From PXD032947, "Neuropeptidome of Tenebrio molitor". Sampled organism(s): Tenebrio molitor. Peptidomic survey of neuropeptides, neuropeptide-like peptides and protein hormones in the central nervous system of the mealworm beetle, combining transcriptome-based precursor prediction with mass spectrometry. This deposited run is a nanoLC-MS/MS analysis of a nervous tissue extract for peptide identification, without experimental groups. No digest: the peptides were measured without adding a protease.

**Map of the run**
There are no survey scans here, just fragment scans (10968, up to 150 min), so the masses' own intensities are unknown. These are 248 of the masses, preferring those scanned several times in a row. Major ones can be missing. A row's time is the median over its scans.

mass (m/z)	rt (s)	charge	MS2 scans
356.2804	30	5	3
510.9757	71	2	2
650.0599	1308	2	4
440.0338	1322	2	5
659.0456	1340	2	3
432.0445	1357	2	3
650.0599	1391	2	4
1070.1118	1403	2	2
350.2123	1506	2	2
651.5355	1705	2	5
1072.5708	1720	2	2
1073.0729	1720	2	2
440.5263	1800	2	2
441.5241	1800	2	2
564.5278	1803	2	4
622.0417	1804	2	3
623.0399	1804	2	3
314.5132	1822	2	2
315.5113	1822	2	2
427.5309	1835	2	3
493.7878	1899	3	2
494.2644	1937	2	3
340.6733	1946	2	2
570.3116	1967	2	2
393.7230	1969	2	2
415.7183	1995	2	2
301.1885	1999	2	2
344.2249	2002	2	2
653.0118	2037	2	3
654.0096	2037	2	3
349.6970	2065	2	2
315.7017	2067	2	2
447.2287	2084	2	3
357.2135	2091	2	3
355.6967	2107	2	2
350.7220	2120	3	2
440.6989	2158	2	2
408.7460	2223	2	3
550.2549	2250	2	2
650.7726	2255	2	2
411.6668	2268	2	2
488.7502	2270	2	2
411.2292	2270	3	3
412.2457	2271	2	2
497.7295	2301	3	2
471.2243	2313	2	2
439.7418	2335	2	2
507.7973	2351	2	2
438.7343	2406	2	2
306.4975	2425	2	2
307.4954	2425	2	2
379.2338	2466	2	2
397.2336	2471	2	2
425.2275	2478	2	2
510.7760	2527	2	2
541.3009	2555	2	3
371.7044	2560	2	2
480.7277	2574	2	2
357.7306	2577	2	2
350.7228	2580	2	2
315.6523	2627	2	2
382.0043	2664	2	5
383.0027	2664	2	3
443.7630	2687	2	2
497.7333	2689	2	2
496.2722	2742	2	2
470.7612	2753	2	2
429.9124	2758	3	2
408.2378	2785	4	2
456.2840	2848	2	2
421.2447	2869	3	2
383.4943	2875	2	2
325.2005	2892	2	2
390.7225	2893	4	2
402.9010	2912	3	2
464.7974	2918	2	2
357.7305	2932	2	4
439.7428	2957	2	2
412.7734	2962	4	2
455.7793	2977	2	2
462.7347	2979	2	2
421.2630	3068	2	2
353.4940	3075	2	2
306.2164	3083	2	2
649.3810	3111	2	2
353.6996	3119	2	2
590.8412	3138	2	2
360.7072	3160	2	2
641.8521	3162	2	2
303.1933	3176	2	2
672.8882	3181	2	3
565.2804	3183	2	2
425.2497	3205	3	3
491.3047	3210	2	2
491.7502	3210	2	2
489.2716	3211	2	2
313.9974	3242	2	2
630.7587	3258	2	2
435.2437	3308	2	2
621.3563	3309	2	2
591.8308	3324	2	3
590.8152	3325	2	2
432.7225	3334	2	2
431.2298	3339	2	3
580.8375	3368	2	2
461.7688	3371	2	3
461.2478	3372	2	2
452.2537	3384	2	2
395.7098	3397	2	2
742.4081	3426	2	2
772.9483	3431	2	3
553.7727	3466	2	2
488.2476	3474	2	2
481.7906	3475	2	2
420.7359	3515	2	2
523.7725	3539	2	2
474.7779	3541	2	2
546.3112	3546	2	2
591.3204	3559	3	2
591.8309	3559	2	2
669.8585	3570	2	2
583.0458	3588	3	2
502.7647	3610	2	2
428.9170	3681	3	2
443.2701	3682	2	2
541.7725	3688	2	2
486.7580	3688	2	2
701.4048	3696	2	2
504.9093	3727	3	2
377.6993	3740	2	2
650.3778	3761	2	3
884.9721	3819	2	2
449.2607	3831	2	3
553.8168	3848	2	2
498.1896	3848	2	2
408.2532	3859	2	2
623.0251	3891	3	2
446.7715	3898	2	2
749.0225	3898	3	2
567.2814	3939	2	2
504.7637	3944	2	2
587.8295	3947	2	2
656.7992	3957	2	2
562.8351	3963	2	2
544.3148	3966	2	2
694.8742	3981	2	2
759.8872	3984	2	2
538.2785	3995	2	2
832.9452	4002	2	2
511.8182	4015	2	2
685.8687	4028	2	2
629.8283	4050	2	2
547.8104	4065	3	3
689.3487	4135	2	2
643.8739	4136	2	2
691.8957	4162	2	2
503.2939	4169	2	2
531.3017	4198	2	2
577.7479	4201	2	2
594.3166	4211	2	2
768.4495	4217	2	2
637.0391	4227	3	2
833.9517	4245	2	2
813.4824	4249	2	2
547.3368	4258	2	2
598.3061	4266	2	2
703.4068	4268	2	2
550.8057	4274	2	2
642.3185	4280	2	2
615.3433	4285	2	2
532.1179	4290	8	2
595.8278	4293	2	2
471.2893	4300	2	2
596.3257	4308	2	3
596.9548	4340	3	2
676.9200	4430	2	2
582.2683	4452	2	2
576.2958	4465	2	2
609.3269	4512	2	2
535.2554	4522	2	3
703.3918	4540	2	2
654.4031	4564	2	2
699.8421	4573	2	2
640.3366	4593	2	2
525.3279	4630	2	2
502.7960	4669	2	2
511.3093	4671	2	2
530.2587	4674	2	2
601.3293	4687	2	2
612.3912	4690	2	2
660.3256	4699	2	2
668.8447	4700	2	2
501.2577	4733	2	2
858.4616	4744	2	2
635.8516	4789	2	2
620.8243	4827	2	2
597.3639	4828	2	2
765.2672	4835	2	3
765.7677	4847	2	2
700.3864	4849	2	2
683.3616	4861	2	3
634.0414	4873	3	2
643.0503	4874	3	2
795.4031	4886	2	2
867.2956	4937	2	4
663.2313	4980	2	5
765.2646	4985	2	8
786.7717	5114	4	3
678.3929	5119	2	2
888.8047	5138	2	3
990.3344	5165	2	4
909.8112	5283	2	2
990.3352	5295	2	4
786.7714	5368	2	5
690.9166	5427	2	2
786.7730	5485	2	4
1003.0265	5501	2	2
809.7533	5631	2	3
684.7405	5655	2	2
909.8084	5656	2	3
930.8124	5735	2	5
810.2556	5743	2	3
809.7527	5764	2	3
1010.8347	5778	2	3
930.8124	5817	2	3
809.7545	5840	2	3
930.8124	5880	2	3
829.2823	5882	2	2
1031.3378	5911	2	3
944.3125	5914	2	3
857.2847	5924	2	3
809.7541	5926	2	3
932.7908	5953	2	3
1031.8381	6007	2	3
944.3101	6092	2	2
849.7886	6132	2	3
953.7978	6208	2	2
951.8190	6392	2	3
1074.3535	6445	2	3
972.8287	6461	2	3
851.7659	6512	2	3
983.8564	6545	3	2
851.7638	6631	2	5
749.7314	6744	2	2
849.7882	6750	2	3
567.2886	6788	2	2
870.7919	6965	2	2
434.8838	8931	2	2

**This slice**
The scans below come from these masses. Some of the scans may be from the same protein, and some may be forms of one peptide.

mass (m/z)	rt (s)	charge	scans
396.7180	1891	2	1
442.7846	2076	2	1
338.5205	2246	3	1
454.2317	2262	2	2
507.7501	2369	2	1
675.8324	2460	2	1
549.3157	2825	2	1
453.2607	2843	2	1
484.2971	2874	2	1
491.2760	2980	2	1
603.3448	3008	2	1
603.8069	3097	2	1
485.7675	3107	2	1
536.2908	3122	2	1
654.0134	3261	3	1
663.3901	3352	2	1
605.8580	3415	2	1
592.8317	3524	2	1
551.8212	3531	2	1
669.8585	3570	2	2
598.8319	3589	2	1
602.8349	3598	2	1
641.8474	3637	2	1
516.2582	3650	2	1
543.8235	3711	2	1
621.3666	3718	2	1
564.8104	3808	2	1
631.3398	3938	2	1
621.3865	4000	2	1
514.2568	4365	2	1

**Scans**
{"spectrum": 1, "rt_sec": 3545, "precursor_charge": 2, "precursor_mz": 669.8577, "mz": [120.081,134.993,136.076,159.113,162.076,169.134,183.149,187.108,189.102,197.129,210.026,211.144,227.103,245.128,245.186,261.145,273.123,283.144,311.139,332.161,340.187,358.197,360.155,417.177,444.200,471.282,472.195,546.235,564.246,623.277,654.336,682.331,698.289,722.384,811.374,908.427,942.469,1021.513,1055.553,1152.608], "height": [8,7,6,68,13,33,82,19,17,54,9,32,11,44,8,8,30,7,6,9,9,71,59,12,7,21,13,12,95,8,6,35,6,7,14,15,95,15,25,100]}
Best hit: SVPIGYNHPELL
Confidence: 0.85
Runners-up: SVPLGYNHPELL, probability 0.10
Leucine and isoleucine cannot be told apart here.
Protein: (S)-3-amino-2-methylpropionate transaminase (GEV33_007176, A0A8J6LCL6)
Peak annotations (first sequence):
imm(Y)	136.076
a2	159.113
b2	187.108
y2	245.186
PEL internal	340.187
y4	471.282
GYNH internal	472.195
PIGYNH internal	682.331
y6	722.384
y8	942.469
y9	1055.553
y10	1152.608

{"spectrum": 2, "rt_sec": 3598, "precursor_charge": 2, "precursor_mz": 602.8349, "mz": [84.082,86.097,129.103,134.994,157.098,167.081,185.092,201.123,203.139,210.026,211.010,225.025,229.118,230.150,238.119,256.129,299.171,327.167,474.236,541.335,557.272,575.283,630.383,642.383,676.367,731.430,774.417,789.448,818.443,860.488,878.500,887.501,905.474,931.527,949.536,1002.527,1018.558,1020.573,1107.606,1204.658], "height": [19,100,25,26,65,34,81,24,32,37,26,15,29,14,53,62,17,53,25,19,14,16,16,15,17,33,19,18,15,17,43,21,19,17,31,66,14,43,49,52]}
Best hit: PSAAFTKALDLA
Confidence: 0.99
Runners-up: none close
Protein: Peroxiredoxin-5 (GEV33_002862, A0A8J6HSB9)
Peak annotations:
imm(K-NH3)	84.082
imm(L/I)	86.097
a2	157.098
b2-H2O	167.081
b2	185.092
LD-CO internal	201.123
y2	203.139
LD internal	229.118
TK internal	230.150
b3-H2O	238.119
b3	256.129
a4	299.171
b4	327.167
b5	474.236
b6-H2O	557.272
b6	575.283
y6	630.383
y7	731.430
b8	774.417
y8-H2O	860.488
y8	878.500
b9	887.501
y9-H2O	931.527
y9	949.536
b10	1002.527
y10	1020.573
y11	1107.606
precursor	1204.658

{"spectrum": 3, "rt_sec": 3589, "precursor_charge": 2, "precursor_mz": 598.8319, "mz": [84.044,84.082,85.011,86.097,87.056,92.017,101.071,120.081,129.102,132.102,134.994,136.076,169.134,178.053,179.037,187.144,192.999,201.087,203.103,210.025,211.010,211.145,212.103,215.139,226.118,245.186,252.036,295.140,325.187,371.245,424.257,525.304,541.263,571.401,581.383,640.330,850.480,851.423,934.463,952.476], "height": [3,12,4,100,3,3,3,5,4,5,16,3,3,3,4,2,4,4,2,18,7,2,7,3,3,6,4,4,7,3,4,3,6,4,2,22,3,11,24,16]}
Best hit: VPQVTDPNTIL
Confidence: 0.99
Runners-up: none close
Protein: Uncharacterized protein (GEV33_011695, A0A8J6HA95)
Peak annotations:
imm(Q-NH3)	84.044
imm(L/I)	86.097
imm(N)	87.056
imm(Q)	101.071
y1	132.102
a2	169.134
TI-CO internal	187.144
PN internal	212.103
TI internal	215.139
PQ internal	226.118
y2	245.186
b3	325.187
b4	424.257
b5	525.304
PQVTD internal	541.263
b6	640.330
b8	851.423
b9-H2O	934.463
b9	952.476

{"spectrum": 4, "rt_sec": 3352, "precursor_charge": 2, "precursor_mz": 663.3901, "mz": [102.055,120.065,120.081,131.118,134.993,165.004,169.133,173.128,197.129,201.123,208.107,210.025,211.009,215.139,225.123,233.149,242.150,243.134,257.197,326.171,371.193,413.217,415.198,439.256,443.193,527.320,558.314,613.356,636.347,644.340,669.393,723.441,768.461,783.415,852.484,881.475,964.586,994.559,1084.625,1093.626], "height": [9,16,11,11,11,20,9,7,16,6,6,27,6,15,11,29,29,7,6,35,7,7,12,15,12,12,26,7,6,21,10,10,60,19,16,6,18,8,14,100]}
Best hit: IQEGKIVPVEIT
Confidence: 0.99
Runners-up: none close
Protein: UMP-CMP kinase (GEV33_003725, A0A8J6LH96)
Peak annotations:
y1-H2O	102.055
y1	120.065
VP-CO internal	169.133
VP internal	197.129
y2-H2O	215.139
b2-NH3	225.123
y2	233.149
b2	242.150
EI internal	243.134
PVE internal	326.171
b3	371.193
PVEI internal	439.256
y5	558.314
b6	669.393
b7	768.461
b9	964.586
y10	1084.625
b10	1093.626

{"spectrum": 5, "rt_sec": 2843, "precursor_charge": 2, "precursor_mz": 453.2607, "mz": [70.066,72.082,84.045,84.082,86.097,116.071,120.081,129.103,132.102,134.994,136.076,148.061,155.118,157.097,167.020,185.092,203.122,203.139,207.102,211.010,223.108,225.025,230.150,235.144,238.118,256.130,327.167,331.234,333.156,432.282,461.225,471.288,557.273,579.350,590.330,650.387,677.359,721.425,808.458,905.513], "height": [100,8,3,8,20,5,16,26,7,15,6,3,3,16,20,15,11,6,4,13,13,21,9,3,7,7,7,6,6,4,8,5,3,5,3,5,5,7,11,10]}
Against scan 2, the neutral mass is about 299.15 Da lighter. The peaks in common include scan 2's b2, b3 and b4. Shifted by that mass: scan 2's y6 to 331.234 (y3 here), y7 to 432.282 (y4 here), y8 to 579.350 (y5 here), y9 to 650.387 (y6 here), y10 to 721.425 (y7 here).
Best hit: PSAAFTKAL
Confidence: 0.99
Runners-up: none close
Protein: Peroxiredoxin-5 (GEV33_002862, A0A8J6HSB9)
Peak annotations:
imm(P)	70.066
imm(K-NH3)	84.082
imm(L/I)	86.097
imm(F)	120.081
y1	132.102
a2	157.097
b2	185.092
y2	203.139
TK internal	230.150
b3-H2O	238.118
b3	256.130
b4	327.167
y3	331.234
y4	432.282
b6-H2O	557.273
y5	579.350
y6	650.387
y7	721.425
y8	808.458
precursor	905.513

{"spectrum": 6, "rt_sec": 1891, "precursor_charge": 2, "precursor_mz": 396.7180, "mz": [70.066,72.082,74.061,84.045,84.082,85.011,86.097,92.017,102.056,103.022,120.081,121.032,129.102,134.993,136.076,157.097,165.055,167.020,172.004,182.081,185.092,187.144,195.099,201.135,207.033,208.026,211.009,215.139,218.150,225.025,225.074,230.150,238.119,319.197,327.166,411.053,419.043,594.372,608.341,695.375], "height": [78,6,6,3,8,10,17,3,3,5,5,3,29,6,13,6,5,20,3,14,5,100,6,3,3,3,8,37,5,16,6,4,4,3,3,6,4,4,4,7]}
Against scan 5, the neutral mass is about 113.09 Da lighter. Recurring here: that scan's b2 and b4. Shifted by that mass: scan 5's y3 to 218.150 (y2 here), y4 to 319.197 (y3 here), y7 to 608.341 (y6 here), y8 to 695.375 (y7 here).
Best hit: PSAAFTKA
Confidence: 0.99
Runners-up: none close
Protein: Peroxiredoxin-5 (GEV33_002862, A0A8J6HSB9)
Peak annotations:
imm(P)	70.066
imm(T)	74.061
imm(K-NH3)	84.082
imm(F)	120.081
a2	157.097
b2	185.092
y2	218.150
b3-H2O	238.119
y3	319.197
b4	327.166
y6	608.341
y7	695.375

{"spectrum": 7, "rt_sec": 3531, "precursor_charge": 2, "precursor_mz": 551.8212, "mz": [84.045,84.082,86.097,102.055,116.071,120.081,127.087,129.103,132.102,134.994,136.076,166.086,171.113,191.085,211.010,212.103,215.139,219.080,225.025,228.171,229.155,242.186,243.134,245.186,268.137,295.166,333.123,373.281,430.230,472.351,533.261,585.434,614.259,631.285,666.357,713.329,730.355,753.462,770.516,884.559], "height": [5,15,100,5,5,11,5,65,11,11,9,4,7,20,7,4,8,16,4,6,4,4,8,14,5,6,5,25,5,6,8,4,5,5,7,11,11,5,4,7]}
Best hit: M[Oxidation]ANGQLVKLL
Confidence: 0.99
Runners-up: none close
Protein: Rab GDP dissociation inhibitor (GEV33_008900, A0A8J6LHR8)
Peak annotations:
imm(Q-NH3)	84.045
imm(K-NH3)	84.082
imm(L/I)	86.097
y1	132.102
a2	191.085
b2	219.080
VK internal	228.171
KL internal	242.186
y2	245.186
b3	333.123
y3	373.281
y4	472.351
y5	585.434
b6-NH3	614.259
b6	631.285
b7-CH4SO	666.357
b7-NH3	713.329
b7	730.355
y7	770.516
y8	884.559

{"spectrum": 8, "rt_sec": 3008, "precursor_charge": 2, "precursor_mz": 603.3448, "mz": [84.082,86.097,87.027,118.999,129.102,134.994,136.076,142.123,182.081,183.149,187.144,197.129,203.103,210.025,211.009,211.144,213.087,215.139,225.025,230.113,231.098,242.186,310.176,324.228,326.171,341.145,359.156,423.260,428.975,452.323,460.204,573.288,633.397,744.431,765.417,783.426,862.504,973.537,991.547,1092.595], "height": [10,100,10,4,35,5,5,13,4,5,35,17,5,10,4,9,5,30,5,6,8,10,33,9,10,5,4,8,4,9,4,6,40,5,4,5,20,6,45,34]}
Best hit: ITETQPIIKY
Confidence: 0.99
Runners-up: none close
Protein: UMP-CMP kinase (GEV33_003725, A0A8J6LH96)
Peak annotations:
imm(K-NH3)	84.082
imm(L/I)	86.097
imm(Y)	136.076
y1	182.081
PI-CO internal	183.149
a2	187.144
b2-H2O	197.129
TE-CO internal	203.103
PI internal	211.144
TE-H2O internal	213.087
b2	215.139
TQ internal	230.113
TE internal	231.098
IK internal	242.186
y2	310.176
PII internal	324.228
b3-H2O	326.171
ETQ-H2O internal	341.145
ETQ internal	359.156
y3	423.260
PIIK internal	452.323
TETQ internal	460.204
b5	573.288
y5	633.397
y6-NH3	744.431
b7-H2O	765.417
b7	783.426
y7	862.504
y8-H2O	973.537
y8	991.547
y9	1092.595

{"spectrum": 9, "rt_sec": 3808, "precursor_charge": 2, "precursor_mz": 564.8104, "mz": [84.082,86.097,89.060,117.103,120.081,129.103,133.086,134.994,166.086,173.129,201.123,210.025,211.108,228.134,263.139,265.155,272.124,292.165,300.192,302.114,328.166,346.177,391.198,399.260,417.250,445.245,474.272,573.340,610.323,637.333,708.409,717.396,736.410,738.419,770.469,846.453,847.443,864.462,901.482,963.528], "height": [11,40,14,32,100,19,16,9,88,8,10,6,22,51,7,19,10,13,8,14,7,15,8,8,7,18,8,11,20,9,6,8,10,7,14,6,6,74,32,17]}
Best hit: VQYKPTFVF
Confidence: 0.99
Runners-up: none close
Protein: AMP-dependent synthetase/ligase domain-containing protein (GEV33_008988, A0A8J6LB33)
Peak annotations:
imm(K-NH3)	84.082
imm(F)	120.081
y1	166.086
b2-NH3	211.108
b2	228.134
y2	265.155
YK internal	292.165
PTF-H2O internal	328.166
PTF internal	346.177
b3	391.198
PTFV internal	445.245
KPTF internal	474.272
y5	610.323
b6	717.396
y6	738.419
b7-H2O	846.453
b7-NH3	847.443
b7	864.462
y7	901.482
b8	963.528

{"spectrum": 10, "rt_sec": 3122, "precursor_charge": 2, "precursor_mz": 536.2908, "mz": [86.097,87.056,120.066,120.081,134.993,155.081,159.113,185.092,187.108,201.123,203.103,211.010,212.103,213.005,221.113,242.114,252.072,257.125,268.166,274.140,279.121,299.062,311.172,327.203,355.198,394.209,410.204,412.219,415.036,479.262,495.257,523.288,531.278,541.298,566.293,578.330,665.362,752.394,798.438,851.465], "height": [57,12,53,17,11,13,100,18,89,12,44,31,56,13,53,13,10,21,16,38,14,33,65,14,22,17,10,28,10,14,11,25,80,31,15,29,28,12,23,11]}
Best hit: SVSPGLPNVTT
Confidence: 0.99
Runners-up: none close
Protein: (S)-3-amino-2-methylpropionate transaminase (GEV33_007176, A0A8J6LCL6)
Peak annotations:
imm(L/I)	86.097
imm(N)	87.056
y1	120.066
PG internal	155.081
a2	159.113
SP internal	185.092
b2	187.108
VT internal	201.123
y2-H2O	203.103
PN internal	212.103
y2	221.113
SPG internal	242.114
PGL internal	268.166
b3	274.140
PNV internal	311.172
SPGL internal	355.198
b5-H2O	410.204
PNVT internal	412.219
PGLPN internal	479.262
b6-H2O	523.288
y5	531.278
b6	541.298
PGLPNV internal	578.330
b8	752.394
y8	798.438
b9	851.465

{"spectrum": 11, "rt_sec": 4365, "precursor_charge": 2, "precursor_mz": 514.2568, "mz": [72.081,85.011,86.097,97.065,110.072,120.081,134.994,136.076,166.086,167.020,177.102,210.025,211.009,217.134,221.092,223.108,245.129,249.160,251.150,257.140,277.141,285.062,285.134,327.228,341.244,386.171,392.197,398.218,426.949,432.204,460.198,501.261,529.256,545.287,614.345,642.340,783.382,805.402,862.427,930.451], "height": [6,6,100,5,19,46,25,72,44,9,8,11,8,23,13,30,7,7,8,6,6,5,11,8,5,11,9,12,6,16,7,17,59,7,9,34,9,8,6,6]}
Best hit: PFFHIYGF
Confidence: 0.99
Runners-up: none close
Protein: AMP-dependent synthetase/ligase domain-containing protein (GEV33_008988, A0A8J6LB33)
Peak annotations:
imm(L/I)	86.097
imm(H)	110.072
imm(F)	120.081
imm(Y)	136.076
y1	166.086
a2	217.134
YG internal	221.092
y2	223.108
b2	245.129
HI internal	251.150
FH-CO internal	257.140
FH internal	285.134
y3	386.171
b3	392.197
FHI internal	398.218
FFH internal	432.204
a4	501.261
b4	529.256
FFHI internal	545.287
a5	614.345
b5	642.340
y6	783.382
b6	805.402
b7	862.427
y7	930.451

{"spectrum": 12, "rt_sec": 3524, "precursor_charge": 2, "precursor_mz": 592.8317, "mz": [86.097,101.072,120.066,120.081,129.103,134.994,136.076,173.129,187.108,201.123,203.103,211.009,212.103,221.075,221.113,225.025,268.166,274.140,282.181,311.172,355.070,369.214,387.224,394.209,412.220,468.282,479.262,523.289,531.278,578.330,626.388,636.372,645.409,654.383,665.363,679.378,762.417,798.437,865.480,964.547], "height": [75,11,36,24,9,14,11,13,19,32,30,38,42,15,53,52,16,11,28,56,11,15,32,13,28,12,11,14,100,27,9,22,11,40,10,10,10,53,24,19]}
Compared with scan 10, this peptide measures about 113.08 Da heavier. Shared peaks include scan 10's y1, y2, y5 and y8. Shifted by that mass: scan 10's b3 to 387.224 (b4 here), b6 to 654.383 (b7 here), b8 to 865.480 (b9 here), b9 to 964.547 (b10 here).
Best hit: LSVSPGLPNVTT
Confidence: 0.99
Runners-up: none close
Protein: (S)-3-amino-2-methylpropionate transaminase (GEV33_007176, A0A8J6LCL6)
Peak annotations:
imm(L/I)	86.097
y1	120.066
a2	173.129
SV internal	187.108
b2	201.123
y2-H2O	203.103
PN internal	212.103
y2	221.113
PGL internal	268.166
SVS internal	274.140
b3-H2O	282.181
PNV internal	311.172
b4-H2O	369.214
b4	387.224
PNVT internal	412.220
PGLPN internal	479.262
b6-H2O	523.289
y5	531.278
PGLPNV internal	578.330
a7	626.388
b7-H2O	636.372
b7	654.383
y8	798.437
b9	865.480
b10	964.547

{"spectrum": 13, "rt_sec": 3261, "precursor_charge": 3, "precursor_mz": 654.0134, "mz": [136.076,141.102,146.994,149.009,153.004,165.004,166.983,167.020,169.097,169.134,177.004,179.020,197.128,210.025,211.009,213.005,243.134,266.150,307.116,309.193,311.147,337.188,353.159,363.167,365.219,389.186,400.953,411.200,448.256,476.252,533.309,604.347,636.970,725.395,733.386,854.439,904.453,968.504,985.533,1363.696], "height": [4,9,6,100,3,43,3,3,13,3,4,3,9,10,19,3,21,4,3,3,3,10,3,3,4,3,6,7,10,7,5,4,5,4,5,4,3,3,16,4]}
Best hit: PAPAPVAENGAPRTELQEL
Confidence: 0.90
Runners-up: none close
Protein: Synaptosomal-associated protein (GEV33_011000, A0A8J6L974)
Peak annotations:
a2	141.102
b2	169.097
y2-H2O	243.134
b3	266.150
a4	309.193
b4	337.188
PAPV internal	365.219
b6	533.309
b7	604.347
PRTELQ internal	725.395
b8	733.386
b10	904.453
y8-NH3	968.504
y8	985.533

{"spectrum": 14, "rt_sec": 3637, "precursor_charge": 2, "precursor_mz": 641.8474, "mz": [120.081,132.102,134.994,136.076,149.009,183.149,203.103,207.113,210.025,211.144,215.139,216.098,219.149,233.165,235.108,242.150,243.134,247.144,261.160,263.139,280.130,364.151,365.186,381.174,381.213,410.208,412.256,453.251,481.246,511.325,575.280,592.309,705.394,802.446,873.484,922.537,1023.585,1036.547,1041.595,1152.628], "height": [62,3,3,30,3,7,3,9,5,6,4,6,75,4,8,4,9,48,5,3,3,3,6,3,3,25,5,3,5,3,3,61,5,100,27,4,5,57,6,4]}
Best hit: FVYAPLPNSFK
Confidence: 0.99
Runners-up: none close
Protein: Cytochrome c oxidase subunit 4 (GEV33_006598, A0A8J6LBT0)
Peak annotations:
imm(F)	120.081
imm(Y)	136.076
PL-CO internal	183.149
YA-CO internal	207.113
PL internal	211.144
a2	219.149
YA internal	235.108
b2	247.144
VY internal	263.139
y3	381.213
b3	410.208
a4	453.251
b4	481.246
y5-NH3	575.280
y5	592.309
y6	705.394
y7	802.446
y8	873.484
y9	1036.547

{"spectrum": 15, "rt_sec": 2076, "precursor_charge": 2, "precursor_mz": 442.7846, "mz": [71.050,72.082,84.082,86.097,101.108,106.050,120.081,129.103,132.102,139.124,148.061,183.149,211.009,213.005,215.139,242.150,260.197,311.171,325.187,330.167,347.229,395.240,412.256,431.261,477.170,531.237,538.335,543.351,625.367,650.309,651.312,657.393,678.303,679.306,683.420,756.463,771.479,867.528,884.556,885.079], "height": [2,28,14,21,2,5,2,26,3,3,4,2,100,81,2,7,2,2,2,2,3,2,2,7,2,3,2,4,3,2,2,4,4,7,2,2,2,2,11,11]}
Best hit: KVNPVSKL
Confidence: 0.99
Runners-up: none close
Protein: Carboxylesterase type B domain-containing protein (GEV33_005350, A0A8J6HLS6)
Peak annotations:
imm(V)	72.082
imm(K-NH3)	84.082
imm(L/I)	86.097
a1	101.108
y1	132.102
y4-NH3(2+)	215.139
y2	260.197
b3-NH3	325.187
y3	347.229
b5	538.335
y5	543.351
b6	625.367
y6	657.393
y7	756.463
precursor	884.556

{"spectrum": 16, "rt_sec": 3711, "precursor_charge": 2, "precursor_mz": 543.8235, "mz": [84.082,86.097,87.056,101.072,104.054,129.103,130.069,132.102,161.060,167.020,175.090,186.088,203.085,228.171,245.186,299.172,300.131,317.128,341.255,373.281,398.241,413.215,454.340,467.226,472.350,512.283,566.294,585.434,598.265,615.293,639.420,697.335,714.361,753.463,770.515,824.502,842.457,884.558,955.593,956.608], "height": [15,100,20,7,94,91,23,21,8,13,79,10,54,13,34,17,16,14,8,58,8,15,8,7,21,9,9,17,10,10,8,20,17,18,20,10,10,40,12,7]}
Relative to scan 7, this peptide measures about 16.00 Da lighter. The peaks in common include that scan's y1, y2, y3, y4, y5, y7 and y8. Moved by the same mass: that scan's b2 to 203.085, b3 to 317.128, b6 to 615.293, b7 to 714.361.
Best hit: MANGQLVKLL
Confidence: 0.99
Runners-up: none close
Protein: Rab GDP dissociation inhibitor (GEV33_008900, A0A8J6LHR8)
Peak annotations:
imm(K-NH3)	84.082
imm(L/I)	86.097
imm(N)	87.056
imm(Q)	101.072
imm(M)	104.054
y1	132.102
a2	175.090
AN internal	186.088
b2	203.085
VK internal	228.171
y2	245.186
GQL internal	299.172
NGQ internal	300.131
b3	317.128
LVK internal	341.255
y3	373.281
GQLV internal	398.241
b8-NH3(2+)	413.215
y4-H2O	454.340
y4	472.350
y5	585.434
b6-NH3	598.265
b6	615.293
b7-NH3	697.335
b7	714.361
y7	770.515
b8	842.457
y8	884.558
y9	955.593

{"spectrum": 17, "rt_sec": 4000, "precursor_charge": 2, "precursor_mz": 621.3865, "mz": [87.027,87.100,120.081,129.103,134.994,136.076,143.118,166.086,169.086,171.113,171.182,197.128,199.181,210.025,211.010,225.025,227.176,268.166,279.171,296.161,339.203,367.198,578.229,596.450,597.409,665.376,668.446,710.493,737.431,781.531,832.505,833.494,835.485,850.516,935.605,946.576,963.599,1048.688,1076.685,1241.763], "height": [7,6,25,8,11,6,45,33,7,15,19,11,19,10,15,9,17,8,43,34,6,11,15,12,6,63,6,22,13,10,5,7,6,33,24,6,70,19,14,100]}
Best hit: [Gln->pyro-Glu]-QLAANKKIIIF
Confidence: 0.99
Runners-up: none close
Protein: Peroxiredoxin-5 (GEV33_002862, A0A8J6HSB9)
Peak annotations:
imm(F)	120.081
y1	166.086
a2	197.128
a3	268.166
y2	279.171
b3	296.161
a4	339.203
b4	367.198
b7	737.431
b8-H2O	832.505
b8-NH3	833.494
b8	850.516
a9	935.605
b9-NH3	946.576
b9	963.599
a10	1048.688
b10	1076.685
precursor	1241.763

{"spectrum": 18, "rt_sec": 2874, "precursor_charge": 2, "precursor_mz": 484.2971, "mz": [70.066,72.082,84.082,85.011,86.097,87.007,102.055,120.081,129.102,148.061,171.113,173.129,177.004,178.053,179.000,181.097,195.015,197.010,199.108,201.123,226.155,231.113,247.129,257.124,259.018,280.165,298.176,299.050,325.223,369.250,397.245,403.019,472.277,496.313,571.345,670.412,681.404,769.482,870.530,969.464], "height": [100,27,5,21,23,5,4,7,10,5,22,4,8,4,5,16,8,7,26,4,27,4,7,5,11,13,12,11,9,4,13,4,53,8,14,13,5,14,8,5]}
Best hit: PTVVVPKVE
Confidence: 0.99
Runners-up: none close
Protein: Adenylate kinase (Ak2, A0A8J6HLA2)
Peak annotations:
imm(P)	70.066
imm(V)	72.082
imm(K-NH3)	84.082
imm(E)	102.055
y1	148.061
a2	171.113
TV-CO internal	173.129
b2-H2O	181.097
b2	199.108
TV internal	201.123
PK internal	226.155
y2	247.129
b3-H2O	280.165
b3	298.176
VPK internal	325.223
a4	369.250
b4	397.245
y4	472.277
b5	496.313
y5	571.345
y6	670.412
y7	769.482
y8	870.530

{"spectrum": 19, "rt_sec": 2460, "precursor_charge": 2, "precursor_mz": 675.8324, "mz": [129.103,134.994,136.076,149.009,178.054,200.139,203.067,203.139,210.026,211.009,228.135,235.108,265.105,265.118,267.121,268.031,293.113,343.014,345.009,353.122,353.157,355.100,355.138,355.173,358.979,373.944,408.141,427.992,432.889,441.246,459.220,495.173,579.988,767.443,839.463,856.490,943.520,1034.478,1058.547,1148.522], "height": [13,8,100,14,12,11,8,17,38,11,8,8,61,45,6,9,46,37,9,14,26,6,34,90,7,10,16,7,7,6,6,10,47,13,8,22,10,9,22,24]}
Best hit: YEDSPTNKVNLA
Confidence: 0.90
Runners-up: none close
Protein: Peroxiredoxin-5 (GEV33_002862, A0A8J6HSB9)
Peak annotations:
imm(Y)	136.076
y2	203.139
a2	265.118
b2	293.113
b3	408.141
PTNK internal	441.246
b4	495.173
y8-NH3	839.463
y8	856.490
y9	943.520
b9	1034.478
y10	1058.547
b10	1148.522

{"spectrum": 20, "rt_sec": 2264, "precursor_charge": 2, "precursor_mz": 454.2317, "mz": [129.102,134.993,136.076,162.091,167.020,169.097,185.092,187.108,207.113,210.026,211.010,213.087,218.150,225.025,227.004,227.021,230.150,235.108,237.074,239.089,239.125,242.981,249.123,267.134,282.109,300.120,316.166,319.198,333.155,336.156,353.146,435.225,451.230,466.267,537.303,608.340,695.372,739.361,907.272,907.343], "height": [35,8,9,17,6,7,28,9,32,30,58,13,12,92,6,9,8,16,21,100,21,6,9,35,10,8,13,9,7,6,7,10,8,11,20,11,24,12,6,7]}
Compared with scan 6, this peptide measures about 115.03 Da heavier. The peaks in common include scan 6's y2, y3, y6 and y7. Moved by the same mass: that scan's b2 to 300.120 (b3 here).
Best hit: DPSAAFTKA
Confidence: 0.99
Runners-up: none close
Protein: Peroxiredoxin-5 (GEV33_002862, A0A8J6HSB9)
Peak annotations:
a2	185.092
b2	213.087
y2	218.150
b3-H2O	282.109
b3	300.120
y3	319.198
b4-H2O	353.146
y4	466.267
y5	537.303
y6	608.340
y7	695.372

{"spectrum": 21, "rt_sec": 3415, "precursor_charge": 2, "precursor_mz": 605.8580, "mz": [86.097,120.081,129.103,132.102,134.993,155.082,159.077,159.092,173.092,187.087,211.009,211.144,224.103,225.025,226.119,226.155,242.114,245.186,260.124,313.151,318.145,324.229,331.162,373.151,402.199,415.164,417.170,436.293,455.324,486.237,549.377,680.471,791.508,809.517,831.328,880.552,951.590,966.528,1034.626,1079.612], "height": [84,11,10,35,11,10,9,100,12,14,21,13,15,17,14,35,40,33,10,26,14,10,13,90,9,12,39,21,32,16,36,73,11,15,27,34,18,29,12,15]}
Best hit: ASTAAEPKPILL
Confidence: 0.99
Runners-up: none close
Protein: Mitochondrial-processing peptidase subunit beta (GEV33_005656, A0A8J6HE38)
Peak annotations:
imm(L/I)	86.097
y1	132.102
TA-H2O internal	155.082
b2	159.077
TA internal	173.092
PI internal	211.144
PK internal	226.155
b3-H2O	242.114
y2	245.186
b3	260.124
b4-H2O	313.151
PIL internal	324.229
b4	331.162
b5	402.199
PKPI internal	436.293
y4	455.324
PKPIL internal	549.377
y6	680.471
y7-H2O	791.508
y7	809.517
y8	880.552
y9	951.590
b10	966.528
y10-H2O	1034.626
b11	1079.612

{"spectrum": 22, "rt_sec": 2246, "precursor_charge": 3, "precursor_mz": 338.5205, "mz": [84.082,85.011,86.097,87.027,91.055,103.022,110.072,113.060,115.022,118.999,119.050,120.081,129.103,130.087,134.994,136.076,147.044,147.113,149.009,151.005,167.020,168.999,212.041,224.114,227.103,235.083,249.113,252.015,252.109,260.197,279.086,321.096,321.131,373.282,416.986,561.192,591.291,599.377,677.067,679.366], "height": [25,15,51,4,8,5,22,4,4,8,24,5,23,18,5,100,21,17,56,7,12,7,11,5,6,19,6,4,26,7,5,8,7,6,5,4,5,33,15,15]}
Best hit: YNHPELLK
Confidence: 0.99
Runners-up: none close
Protein: (S)-3-amino-2-methylpropionate transaminase (GEV33_007176, A0A8J6LCL6)
Peak annotations:
imm(K-NH3)	84.082
imm(L/I)	86.097
imm(H)	110.072
y1-H2O	129.103
y1-NH3	130.087
imm(Y)	136.076
y1	147.113
NH-CO internal	224.114
PE internal	227.103
NH internal	252.109
y2	260.197
y3	373.282
y5	599.377

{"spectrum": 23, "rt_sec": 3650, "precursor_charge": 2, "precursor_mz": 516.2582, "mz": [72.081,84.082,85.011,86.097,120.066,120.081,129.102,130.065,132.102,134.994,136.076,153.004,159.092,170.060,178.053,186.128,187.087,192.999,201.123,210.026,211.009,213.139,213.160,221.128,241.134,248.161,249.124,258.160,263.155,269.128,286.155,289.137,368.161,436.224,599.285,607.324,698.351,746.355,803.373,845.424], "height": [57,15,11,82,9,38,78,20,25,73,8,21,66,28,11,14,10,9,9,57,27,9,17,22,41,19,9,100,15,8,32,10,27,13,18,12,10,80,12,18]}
Best hit: WVFYGMKT
Confidence: 0.99
Runners-up: none close
Protein: Cytochrome c oxidase subunit 4 (GEV33_006598, A0A8J6LBT0)
Peak annotations:
imm(V)	72.081
imm(K-NH3)	84.082
y1	120.066
imm(F)	120.081
imm(Y)	136.076
imm(W)	159.092
y2	248.161
a2	258.160
b2	286.155
FYG internal	368.161
y4	436.224
y5	599.285
y6	746.355
y7	845.424

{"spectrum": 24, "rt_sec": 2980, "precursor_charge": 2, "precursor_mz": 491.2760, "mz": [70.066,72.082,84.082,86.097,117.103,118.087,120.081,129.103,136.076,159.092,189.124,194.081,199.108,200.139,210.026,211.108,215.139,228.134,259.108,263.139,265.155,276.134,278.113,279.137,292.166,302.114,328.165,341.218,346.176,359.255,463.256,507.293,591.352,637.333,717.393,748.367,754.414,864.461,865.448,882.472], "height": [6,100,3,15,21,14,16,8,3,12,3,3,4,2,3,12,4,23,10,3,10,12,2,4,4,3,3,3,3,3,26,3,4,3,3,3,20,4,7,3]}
Relative to scan 9, the neutral mass is about 147.07 Da lighter. The peaks in common include scan 9's b2, b6 and b7. Moved by the same mass: scan 9's y2 to 118.087 (y1 here), y5 to 463.256 (y4 here), y6 to 591.352 (y5 here), y7 to 754.414 (y6 here).
Best hit: VQYKPTFV
Confidence: 0.99
Runners-up: none close
Protein: AMP-dependent synthetase/ligase domain-containing protein (GEV33_008988, A0A8J6LB33)
Peak annotations:
imm(P)	70.066
imm(V)	72.082
imm(K-NH3)	84.082
y1	118.087
imm(F)	120.081
imm(Y)	136.076
PT internal	199.108
a2	200.139
b2-NH3	211.108
b2	228.134
y2	265.155
YK internal	292.166
PTF-H2O internal	328.165
PTF internal	346.176
y4	463.256
y5	591.352
b6	717.393
y6	754.414
b7	864.461
y7-NH3	865.448
y7	882.472

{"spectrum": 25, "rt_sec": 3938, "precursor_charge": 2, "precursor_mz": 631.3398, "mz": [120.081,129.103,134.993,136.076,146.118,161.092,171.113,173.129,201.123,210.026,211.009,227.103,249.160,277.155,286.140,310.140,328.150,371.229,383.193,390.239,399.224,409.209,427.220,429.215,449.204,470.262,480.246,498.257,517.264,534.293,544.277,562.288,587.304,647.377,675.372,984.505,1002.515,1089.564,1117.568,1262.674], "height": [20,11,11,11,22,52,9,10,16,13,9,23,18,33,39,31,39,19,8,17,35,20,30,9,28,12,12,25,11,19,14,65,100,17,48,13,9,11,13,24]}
Best hit: LGDIYIPETVAA
Confidence: 0.99
Runners-up: none close
Protein: acid phosphatase (GEV33_004676, A0A8J6HNX3)
Peak annotations:
imm(Y)	136.076
y2	161.092
b2	171.113
TV-CO internal	173.129
TV internal	201.123
PE internal	227.103
IY-CO internal	249.160
IY internal	277.155
b3	286.140
PET-H2O internal	310.140
PET internal	328.150
a4	371.229
IYI internal	390.239
b4	399.224
PETV internal	427.220
GDIY internal	449.204
PETVA internal	498.257
a5	534.293
b5-H2O	544.277
b5	562.288
y6	587.304
a6	647.377
b6	675.372
b9-H2O	984.505
b9	1002.515

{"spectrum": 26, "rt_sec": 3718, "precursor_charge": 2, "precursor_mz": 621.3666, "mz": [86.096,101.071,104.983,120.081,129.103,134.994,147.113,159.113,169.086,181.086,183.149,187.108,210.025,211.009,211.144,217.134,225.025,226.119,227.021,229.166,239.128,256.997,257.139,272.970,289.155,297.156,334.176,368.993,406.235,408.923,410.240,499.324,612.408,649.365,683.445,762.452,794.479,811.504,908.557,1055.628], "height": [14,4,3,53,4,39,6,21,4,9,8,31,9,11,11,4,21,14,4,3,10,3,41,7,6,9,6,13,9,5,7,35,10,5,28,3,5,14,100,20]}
Best hit: SVFPQAIPAALK
Confidence: 0.99
Runners-up: none close
Protein: Ribosome-recycling factor, mitochondrial (GEV33_004504, A0A8J6LFM5)
Peak annotations:
imm(L/I)	86.096
imm(Q)	101.071
imm(F)	120.081
y1-H2O	129.103
y1	147.113
a2	159.113
IP-CO internal	183.149
b2	187.108
IP internal	211.144
PQ internal	226.119
PQA internal	297.156
b3	334.176
PQAI internal	410.240
y5	499.324
y6	612.408
y7	683.445
y8-NH3	794.479
y8	811.504
y9	908.557
y10	1055.628

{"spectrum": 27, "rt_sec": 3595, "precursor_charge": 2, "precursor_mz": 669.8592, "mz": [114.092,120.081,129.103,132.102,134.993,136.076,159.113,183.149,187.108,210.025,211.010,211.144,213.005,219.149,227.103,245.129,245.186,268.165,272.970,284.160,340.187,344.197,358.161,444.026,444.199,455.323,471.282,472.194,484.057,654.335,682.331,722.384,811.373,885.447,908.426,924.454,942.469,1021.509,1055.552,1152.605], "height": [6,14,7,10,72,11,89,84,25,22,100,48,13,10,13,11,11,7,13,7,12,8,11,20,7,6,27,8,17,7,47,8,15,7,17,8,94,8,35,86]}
The same precursor as scan 1. Recurring here: scan 1's b2, y2, y4, y6, y8, y9 and y10.
Best hit: SVPIGYNHPELL
Confidence: 0.85
Runners-up: SVPLGYNHPELL, probability 0.10
Leucine and isoleucine cannot be told apart here.
Protein: (S)-3-amino-2-methylpropionate transaminase (GEV33_007176, A0A8J6LCL6)
Peak annotations (first sequence):
y1-H2O	114.092
y1	132.102
imm(Y)	136.076
a2	159.113
PI-CO internal	183.149
b2	187.108
PI internal	211.144
PE internal	227.103
y2	245.186
PIG internal	268.165
b3	284.160
PEL internal	340.187
y4	471.282
GYNH internal	472.194
PIGYNH internal	682.331
y6	722.384
y7	885.447
y8-H2O	924.454
y8	942.469
y9	1055.552
y10	1152.605

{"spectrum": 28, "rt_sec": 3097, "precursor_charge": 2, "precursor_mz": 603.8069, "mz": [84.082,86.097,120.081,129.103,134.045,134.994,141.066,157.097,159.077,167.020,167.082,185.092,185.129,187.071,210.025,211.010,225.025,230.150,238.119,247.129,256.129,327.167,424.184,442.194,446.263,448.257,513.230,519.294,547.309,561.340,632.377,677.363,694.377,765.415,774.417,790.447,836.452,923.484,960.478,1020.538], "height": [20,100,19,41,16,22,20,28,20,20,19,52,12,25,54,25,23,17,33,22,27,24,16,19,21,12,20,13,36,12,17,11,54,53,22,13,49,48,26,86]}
Best hit: ADPSAAFTKALD
Confidence: 0.99
Runners-up: none close
Protein: Peroxiredoxin-5 (GEV33_002862, A0A8J6HSB9)
Peak annotations:
imm(K-NH3)	84.082
imm(L/I)	86.097
imm(F)	120.081
y1	134.045
PS-CO internal	157.097
a2	159.077
PS-H2O internal	167.082
PS internal	185.092
AL internal	185.129
b2	187.071
TK internal	230.150
y2	247.129
a3	256.129
PSAA internal	327.167
b5-H2O	424.184
b5	442.194
y4	446.263
AFTK internal	448.257
b6	513.230
y5	547.309
y6	694.377
y7	765.415
y8	836.452
y9	923.484
b10	960.478
y10	1020.538

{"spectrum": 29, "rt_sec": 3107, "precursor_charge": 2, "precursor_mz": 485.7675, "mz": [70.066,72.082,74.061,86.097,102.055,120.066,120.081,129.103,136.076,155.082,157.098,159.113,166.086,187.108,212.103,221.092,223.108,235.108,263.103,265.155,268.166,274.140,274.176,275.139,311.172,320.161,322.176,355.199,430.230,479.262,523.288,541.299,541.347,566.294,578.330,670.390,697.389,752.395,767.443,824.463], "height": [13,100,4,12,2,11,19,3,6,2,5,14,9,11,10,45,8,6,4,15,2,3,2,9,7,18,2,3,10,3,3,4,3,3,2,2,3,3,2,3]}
Against scan 10, the neutral mass is about 101.05 Da lighter. Recurring here: that scan's b2, b3, b6, b8 and y1. Moved by the same mass: scan 10's y5 to 430.230 (y4 here), y8 to 697.389 (y7 here).
Best hit: SVSPGLPNVT
Confidence: 0.98
Runners-up: none close
Protein: (S)-3-amino-2-methylpropionate transaminase (GEV33_007176, A0A8J6LCL6)
Peak annotations:
imm(P)	70.066
imm(V)	72.082
imm(T)	74.061
imm(L/I)	86.097
y1-H2O	102.055
y1	120.066
PG internal	155.082
a2	159.113
b2	187.108
PN internal	212.103
PGL internal	268.166
b3	274.140
PNV internal	311.172
SPGL internal	355.199
y4	430.230
PGLPN internal	479.262
b6-H2O	523.288
b6	541.299
PGLPNV internal	578.330
y7	697.389
b8	752.395

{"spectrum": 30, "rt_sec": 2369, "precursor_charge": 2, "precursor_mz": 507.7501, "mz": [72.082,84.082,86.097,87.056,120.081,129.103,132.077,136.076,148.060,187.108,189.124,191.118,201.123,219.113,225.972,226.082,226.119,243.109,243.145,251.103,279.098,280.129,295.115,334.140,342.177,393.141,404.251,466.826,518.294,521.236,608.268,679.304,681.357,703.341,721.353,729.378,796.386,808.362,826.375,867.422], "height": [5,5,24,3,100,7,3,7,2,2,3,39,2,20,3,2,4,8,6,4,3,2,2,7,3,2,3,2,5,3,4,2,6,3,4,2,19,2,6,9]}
Best hit: FADYNKSLG
Confidence: 0.99
Runners-up: none close
Protein: (S)-3-amino-2-methylpropionate transaminase (GEV33_007176, A0A8J6LCL6)
Peak annotations:
imm(K-NH3)	84.082
imm(L/I)	86.097
imm(N)	87.056
imm(F)	120.081
imm(Y)	136.076
y2	189.124
a2	191.118
SL internal	201.123
b2	219.113
NK internal	243.145
DY-CO internal	251.103
DY internal	279.098
b3	334.140
DYN internal	393.141
y4	404.251
y5	518.294
DYNK internal	521.236
y6	681.357
y7	796.386
b7-H2O	808.362
b7	826.375
y8	867.422

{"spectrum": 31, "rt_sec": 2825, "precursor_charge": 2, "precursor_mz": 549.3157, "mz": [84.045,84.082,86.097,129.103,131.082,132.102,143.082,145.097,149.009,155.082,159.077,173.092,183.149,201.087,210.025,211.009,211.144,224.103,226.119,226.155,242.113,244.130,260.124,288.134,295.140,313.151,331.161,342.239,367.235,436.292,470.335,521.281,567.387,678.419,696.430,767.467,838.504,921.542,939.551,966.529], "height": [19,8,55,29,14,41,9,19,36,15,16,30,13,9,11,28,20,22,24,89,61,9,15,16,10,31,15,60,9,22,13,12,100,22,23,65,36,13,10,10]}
Against scan 21, this peptide measures about 113.08 Da lighter. Shared peaks include scan 21's b2, b3, b4, b10 and y1. Shifted by that mass: that scan's y4 to 342.239 (y3 here), y6 to 567.387 (y5 here), y7 to 696.430 (y6 here), y8 to 767.467 (y7 here), y9 to 838.504 (y8 here).
Best hit: ASTAAEPKPIL
Confidence: 0.99
Runners-up: none close
Protein: Mitochondrial-processing peptidase subunit beta (GEV33_005656, A0A8J6HE38)
Peak annotations:
imm(E-H2O)	84.045
imm(K-NH3)	84.082
imm(L/I)	86.097
a2	131.082
y1	132.102
AA internal	143.082
TA-CO internal	145.097
TA-H2O internal	155.082
b2	159.077
TA internal	173.092
PI-CO internal	183.149
AE internal	201.087
PI internal	211.144
TAA-H2O internal	226.119
PK internal	226.155
b3-H2O	242.113
TAA internal	244.130
b3	260.124
b4-H2O	313.151
b4	331.161
y3	342.239
PKPI internal	436.292
y4	470.335
y5	567.387
y6-H2O	678.419
y6	696.430
y7	767.467
y8	838.504
y9-H2O	921.542
y9	939.551
b10	966.529

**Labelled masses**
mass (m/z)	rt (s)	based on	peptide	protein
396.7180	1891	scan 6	PSAAFTKA	Peroxiredoxin-5 (A0A8J6HSB9)
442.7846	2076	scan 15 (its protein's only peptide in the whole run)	KVNPVSKL	Carboxylesterase type B domain-containing protein (A0A8J6HLS6) (rests on one peptide)
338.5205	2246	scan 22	YNHPELLK	(S)-3-amino-2-methylpropionate transaminase (A0A8J6LCL6)
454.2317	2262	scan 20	DPSAAFTKA	Peroxiredoxin-5 (A0A8J6HSB9)
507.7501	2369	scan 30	FADYNKSLG	(S)-3-amino-2-methylpropionate transaminase (A0A8J6LCL6)
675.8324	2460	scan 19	YEDSPTNKVNLA	Peroxiredoxin-5 (A0A8J6HSB9)
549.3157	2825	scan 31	ASTAAEPKPIL	Mitochondrial-processing peptidase subunit beta (A0A8J6HE38)
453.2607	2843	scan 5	PSAAFTKAL	Peroxiredoxin-5 (A0A8J6HSB9)
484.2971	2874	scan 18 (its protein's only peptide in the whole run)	PTVVVPKVE	Ak2 (rests on one peptide)
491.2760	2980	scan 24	VQYKPTFV	AMP-dependent synthetase/ligase domain-containing protein (A0A8J6LB33)
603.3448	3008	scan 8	ITETQPIIKY	UMP-CMP kinase (A0A8J6LH96)
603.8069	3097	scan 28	ADPSAAFTKALD	Peroxiredoxin-5 (A0A8J6HSB9)
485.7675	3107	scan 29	SVSPGLPNVT	(S)-3-amino-2-methylpropionate transaminase (A0A8J6LCL6)
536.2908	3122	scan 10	SVSPGLPNVTT	(S)-3-amino-2-methylpropionate transaminase (A0A8J6LCL6)
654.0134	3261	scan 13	PAPAPVAENGAPRTELQEL	Synaptosomal-associated protein (A0A8J6L974)
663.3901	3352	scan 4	IQEGKIVPVEIT	UMP-CMP kinase (A0A8J6LH96)
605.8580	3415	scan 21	ASTAAEPKPILL	Mitochondrial-processing peptidase subunit beta (A0A8J6HE38)
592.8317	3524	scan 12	LSVSPGLPNVTT	(S)-3-amino-2-methylpropionate transaminase (A0A8J6LCL6)
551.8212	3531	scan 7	M[Oxidation]ANGQLVKLL	Rab GDP dissociation inhibitor (A0A8J6LHR8)
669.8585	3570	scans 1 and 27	SVPIGYNHPELL	(S)-3-amino-2-methylpropionate transaminase (A0A8J6LCL6)
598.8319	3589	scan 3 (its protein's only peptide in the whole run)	VPQVTDPNTIL	Uncharacterized protein (A0A8J6HA95) (rests on one peptide)
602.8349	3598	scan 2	PSAAFTKALDLA	Peroxiredoxin-5 (A0A8J6HSB9)
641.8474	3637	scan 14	FVYAPLPNSFK	Cytochrome c oxidase subunit 4 (A0A8J6LBT0)
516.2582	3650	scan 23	WVFYGMKT	Cytochrome c oxidase subunit 4 (A0A8J6LBT0)
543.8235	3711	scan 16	MANGQLVKLL	Rab GDP dissociation inhibitor (A0A8J6LHR8)
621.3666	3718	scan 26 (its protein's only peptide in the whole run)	SVFPQAIPAALK	Ribosome-recycling factor, mitochondrial (A0A8J6LFM5) (rests on one peptide)
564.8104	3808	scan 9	VQYKPTFVF	AMP-dependent synthetase/ligase domain-containing protein (A0A8J6LB33)
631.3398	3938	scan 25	LGDIYIPETVAA	acid phosphatase (A0A8J6HNX3)
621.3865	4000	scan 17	[Gln->pyro-Glu]-QLAANKKIIIF	Peroxiredoxin-5 (A0A8J6HSB9)
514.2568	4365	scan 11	PFFHIYGF	AMP-dependent synthetase/ligase domain-containing protein (A0A8J6LB33)

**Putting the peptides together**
- Scans 1, 10, 12, 22, 27, 29 and 30: 6 peptides of (S)-3-amino-2-methylpropionate transaminase (GEV33_007176, A0A8J6LCL6). These scans cover residues 311-319, 339-351 and 385-396 of its 736 residues.
- Scans 2, 5, 6, 17, 19, 20 and 28: 7 peptides of Peroxiredoxin-5 (GEV33_002862, A0A8J6HSB9). These scans cover residues 15-37 and 98-111 of its 156 residues.
- Scans 4 and 8: 2 peptides of UMP-CMP kinase (GEV33_003725, A0A8J6LH96). These scans cover residues 80-91 and 175-184 of its 844 residues.
- Scans 9, 11 and 24: 3 peptides of AMP-dependent synthetase/ligase domain-containing protein (GEV33_008988, A0A8J6LB33). These scans cover residues 355-362 and 392-400 of its 590 residues.
- Scans 14 and 23: 2 peptides of Cytochrome c oxidase subunit 4 (GEV33_006598, A0A8J6LBT0). These scans cover residues 122-140 of its 1653 residues.
- Scans 21 and 31: 2 peptides of Mitochondrial-processing peptidase subunit beta (GEV33_005656, A0A8J6HE38). These scans cover residues 562-573 of its 1077 residues.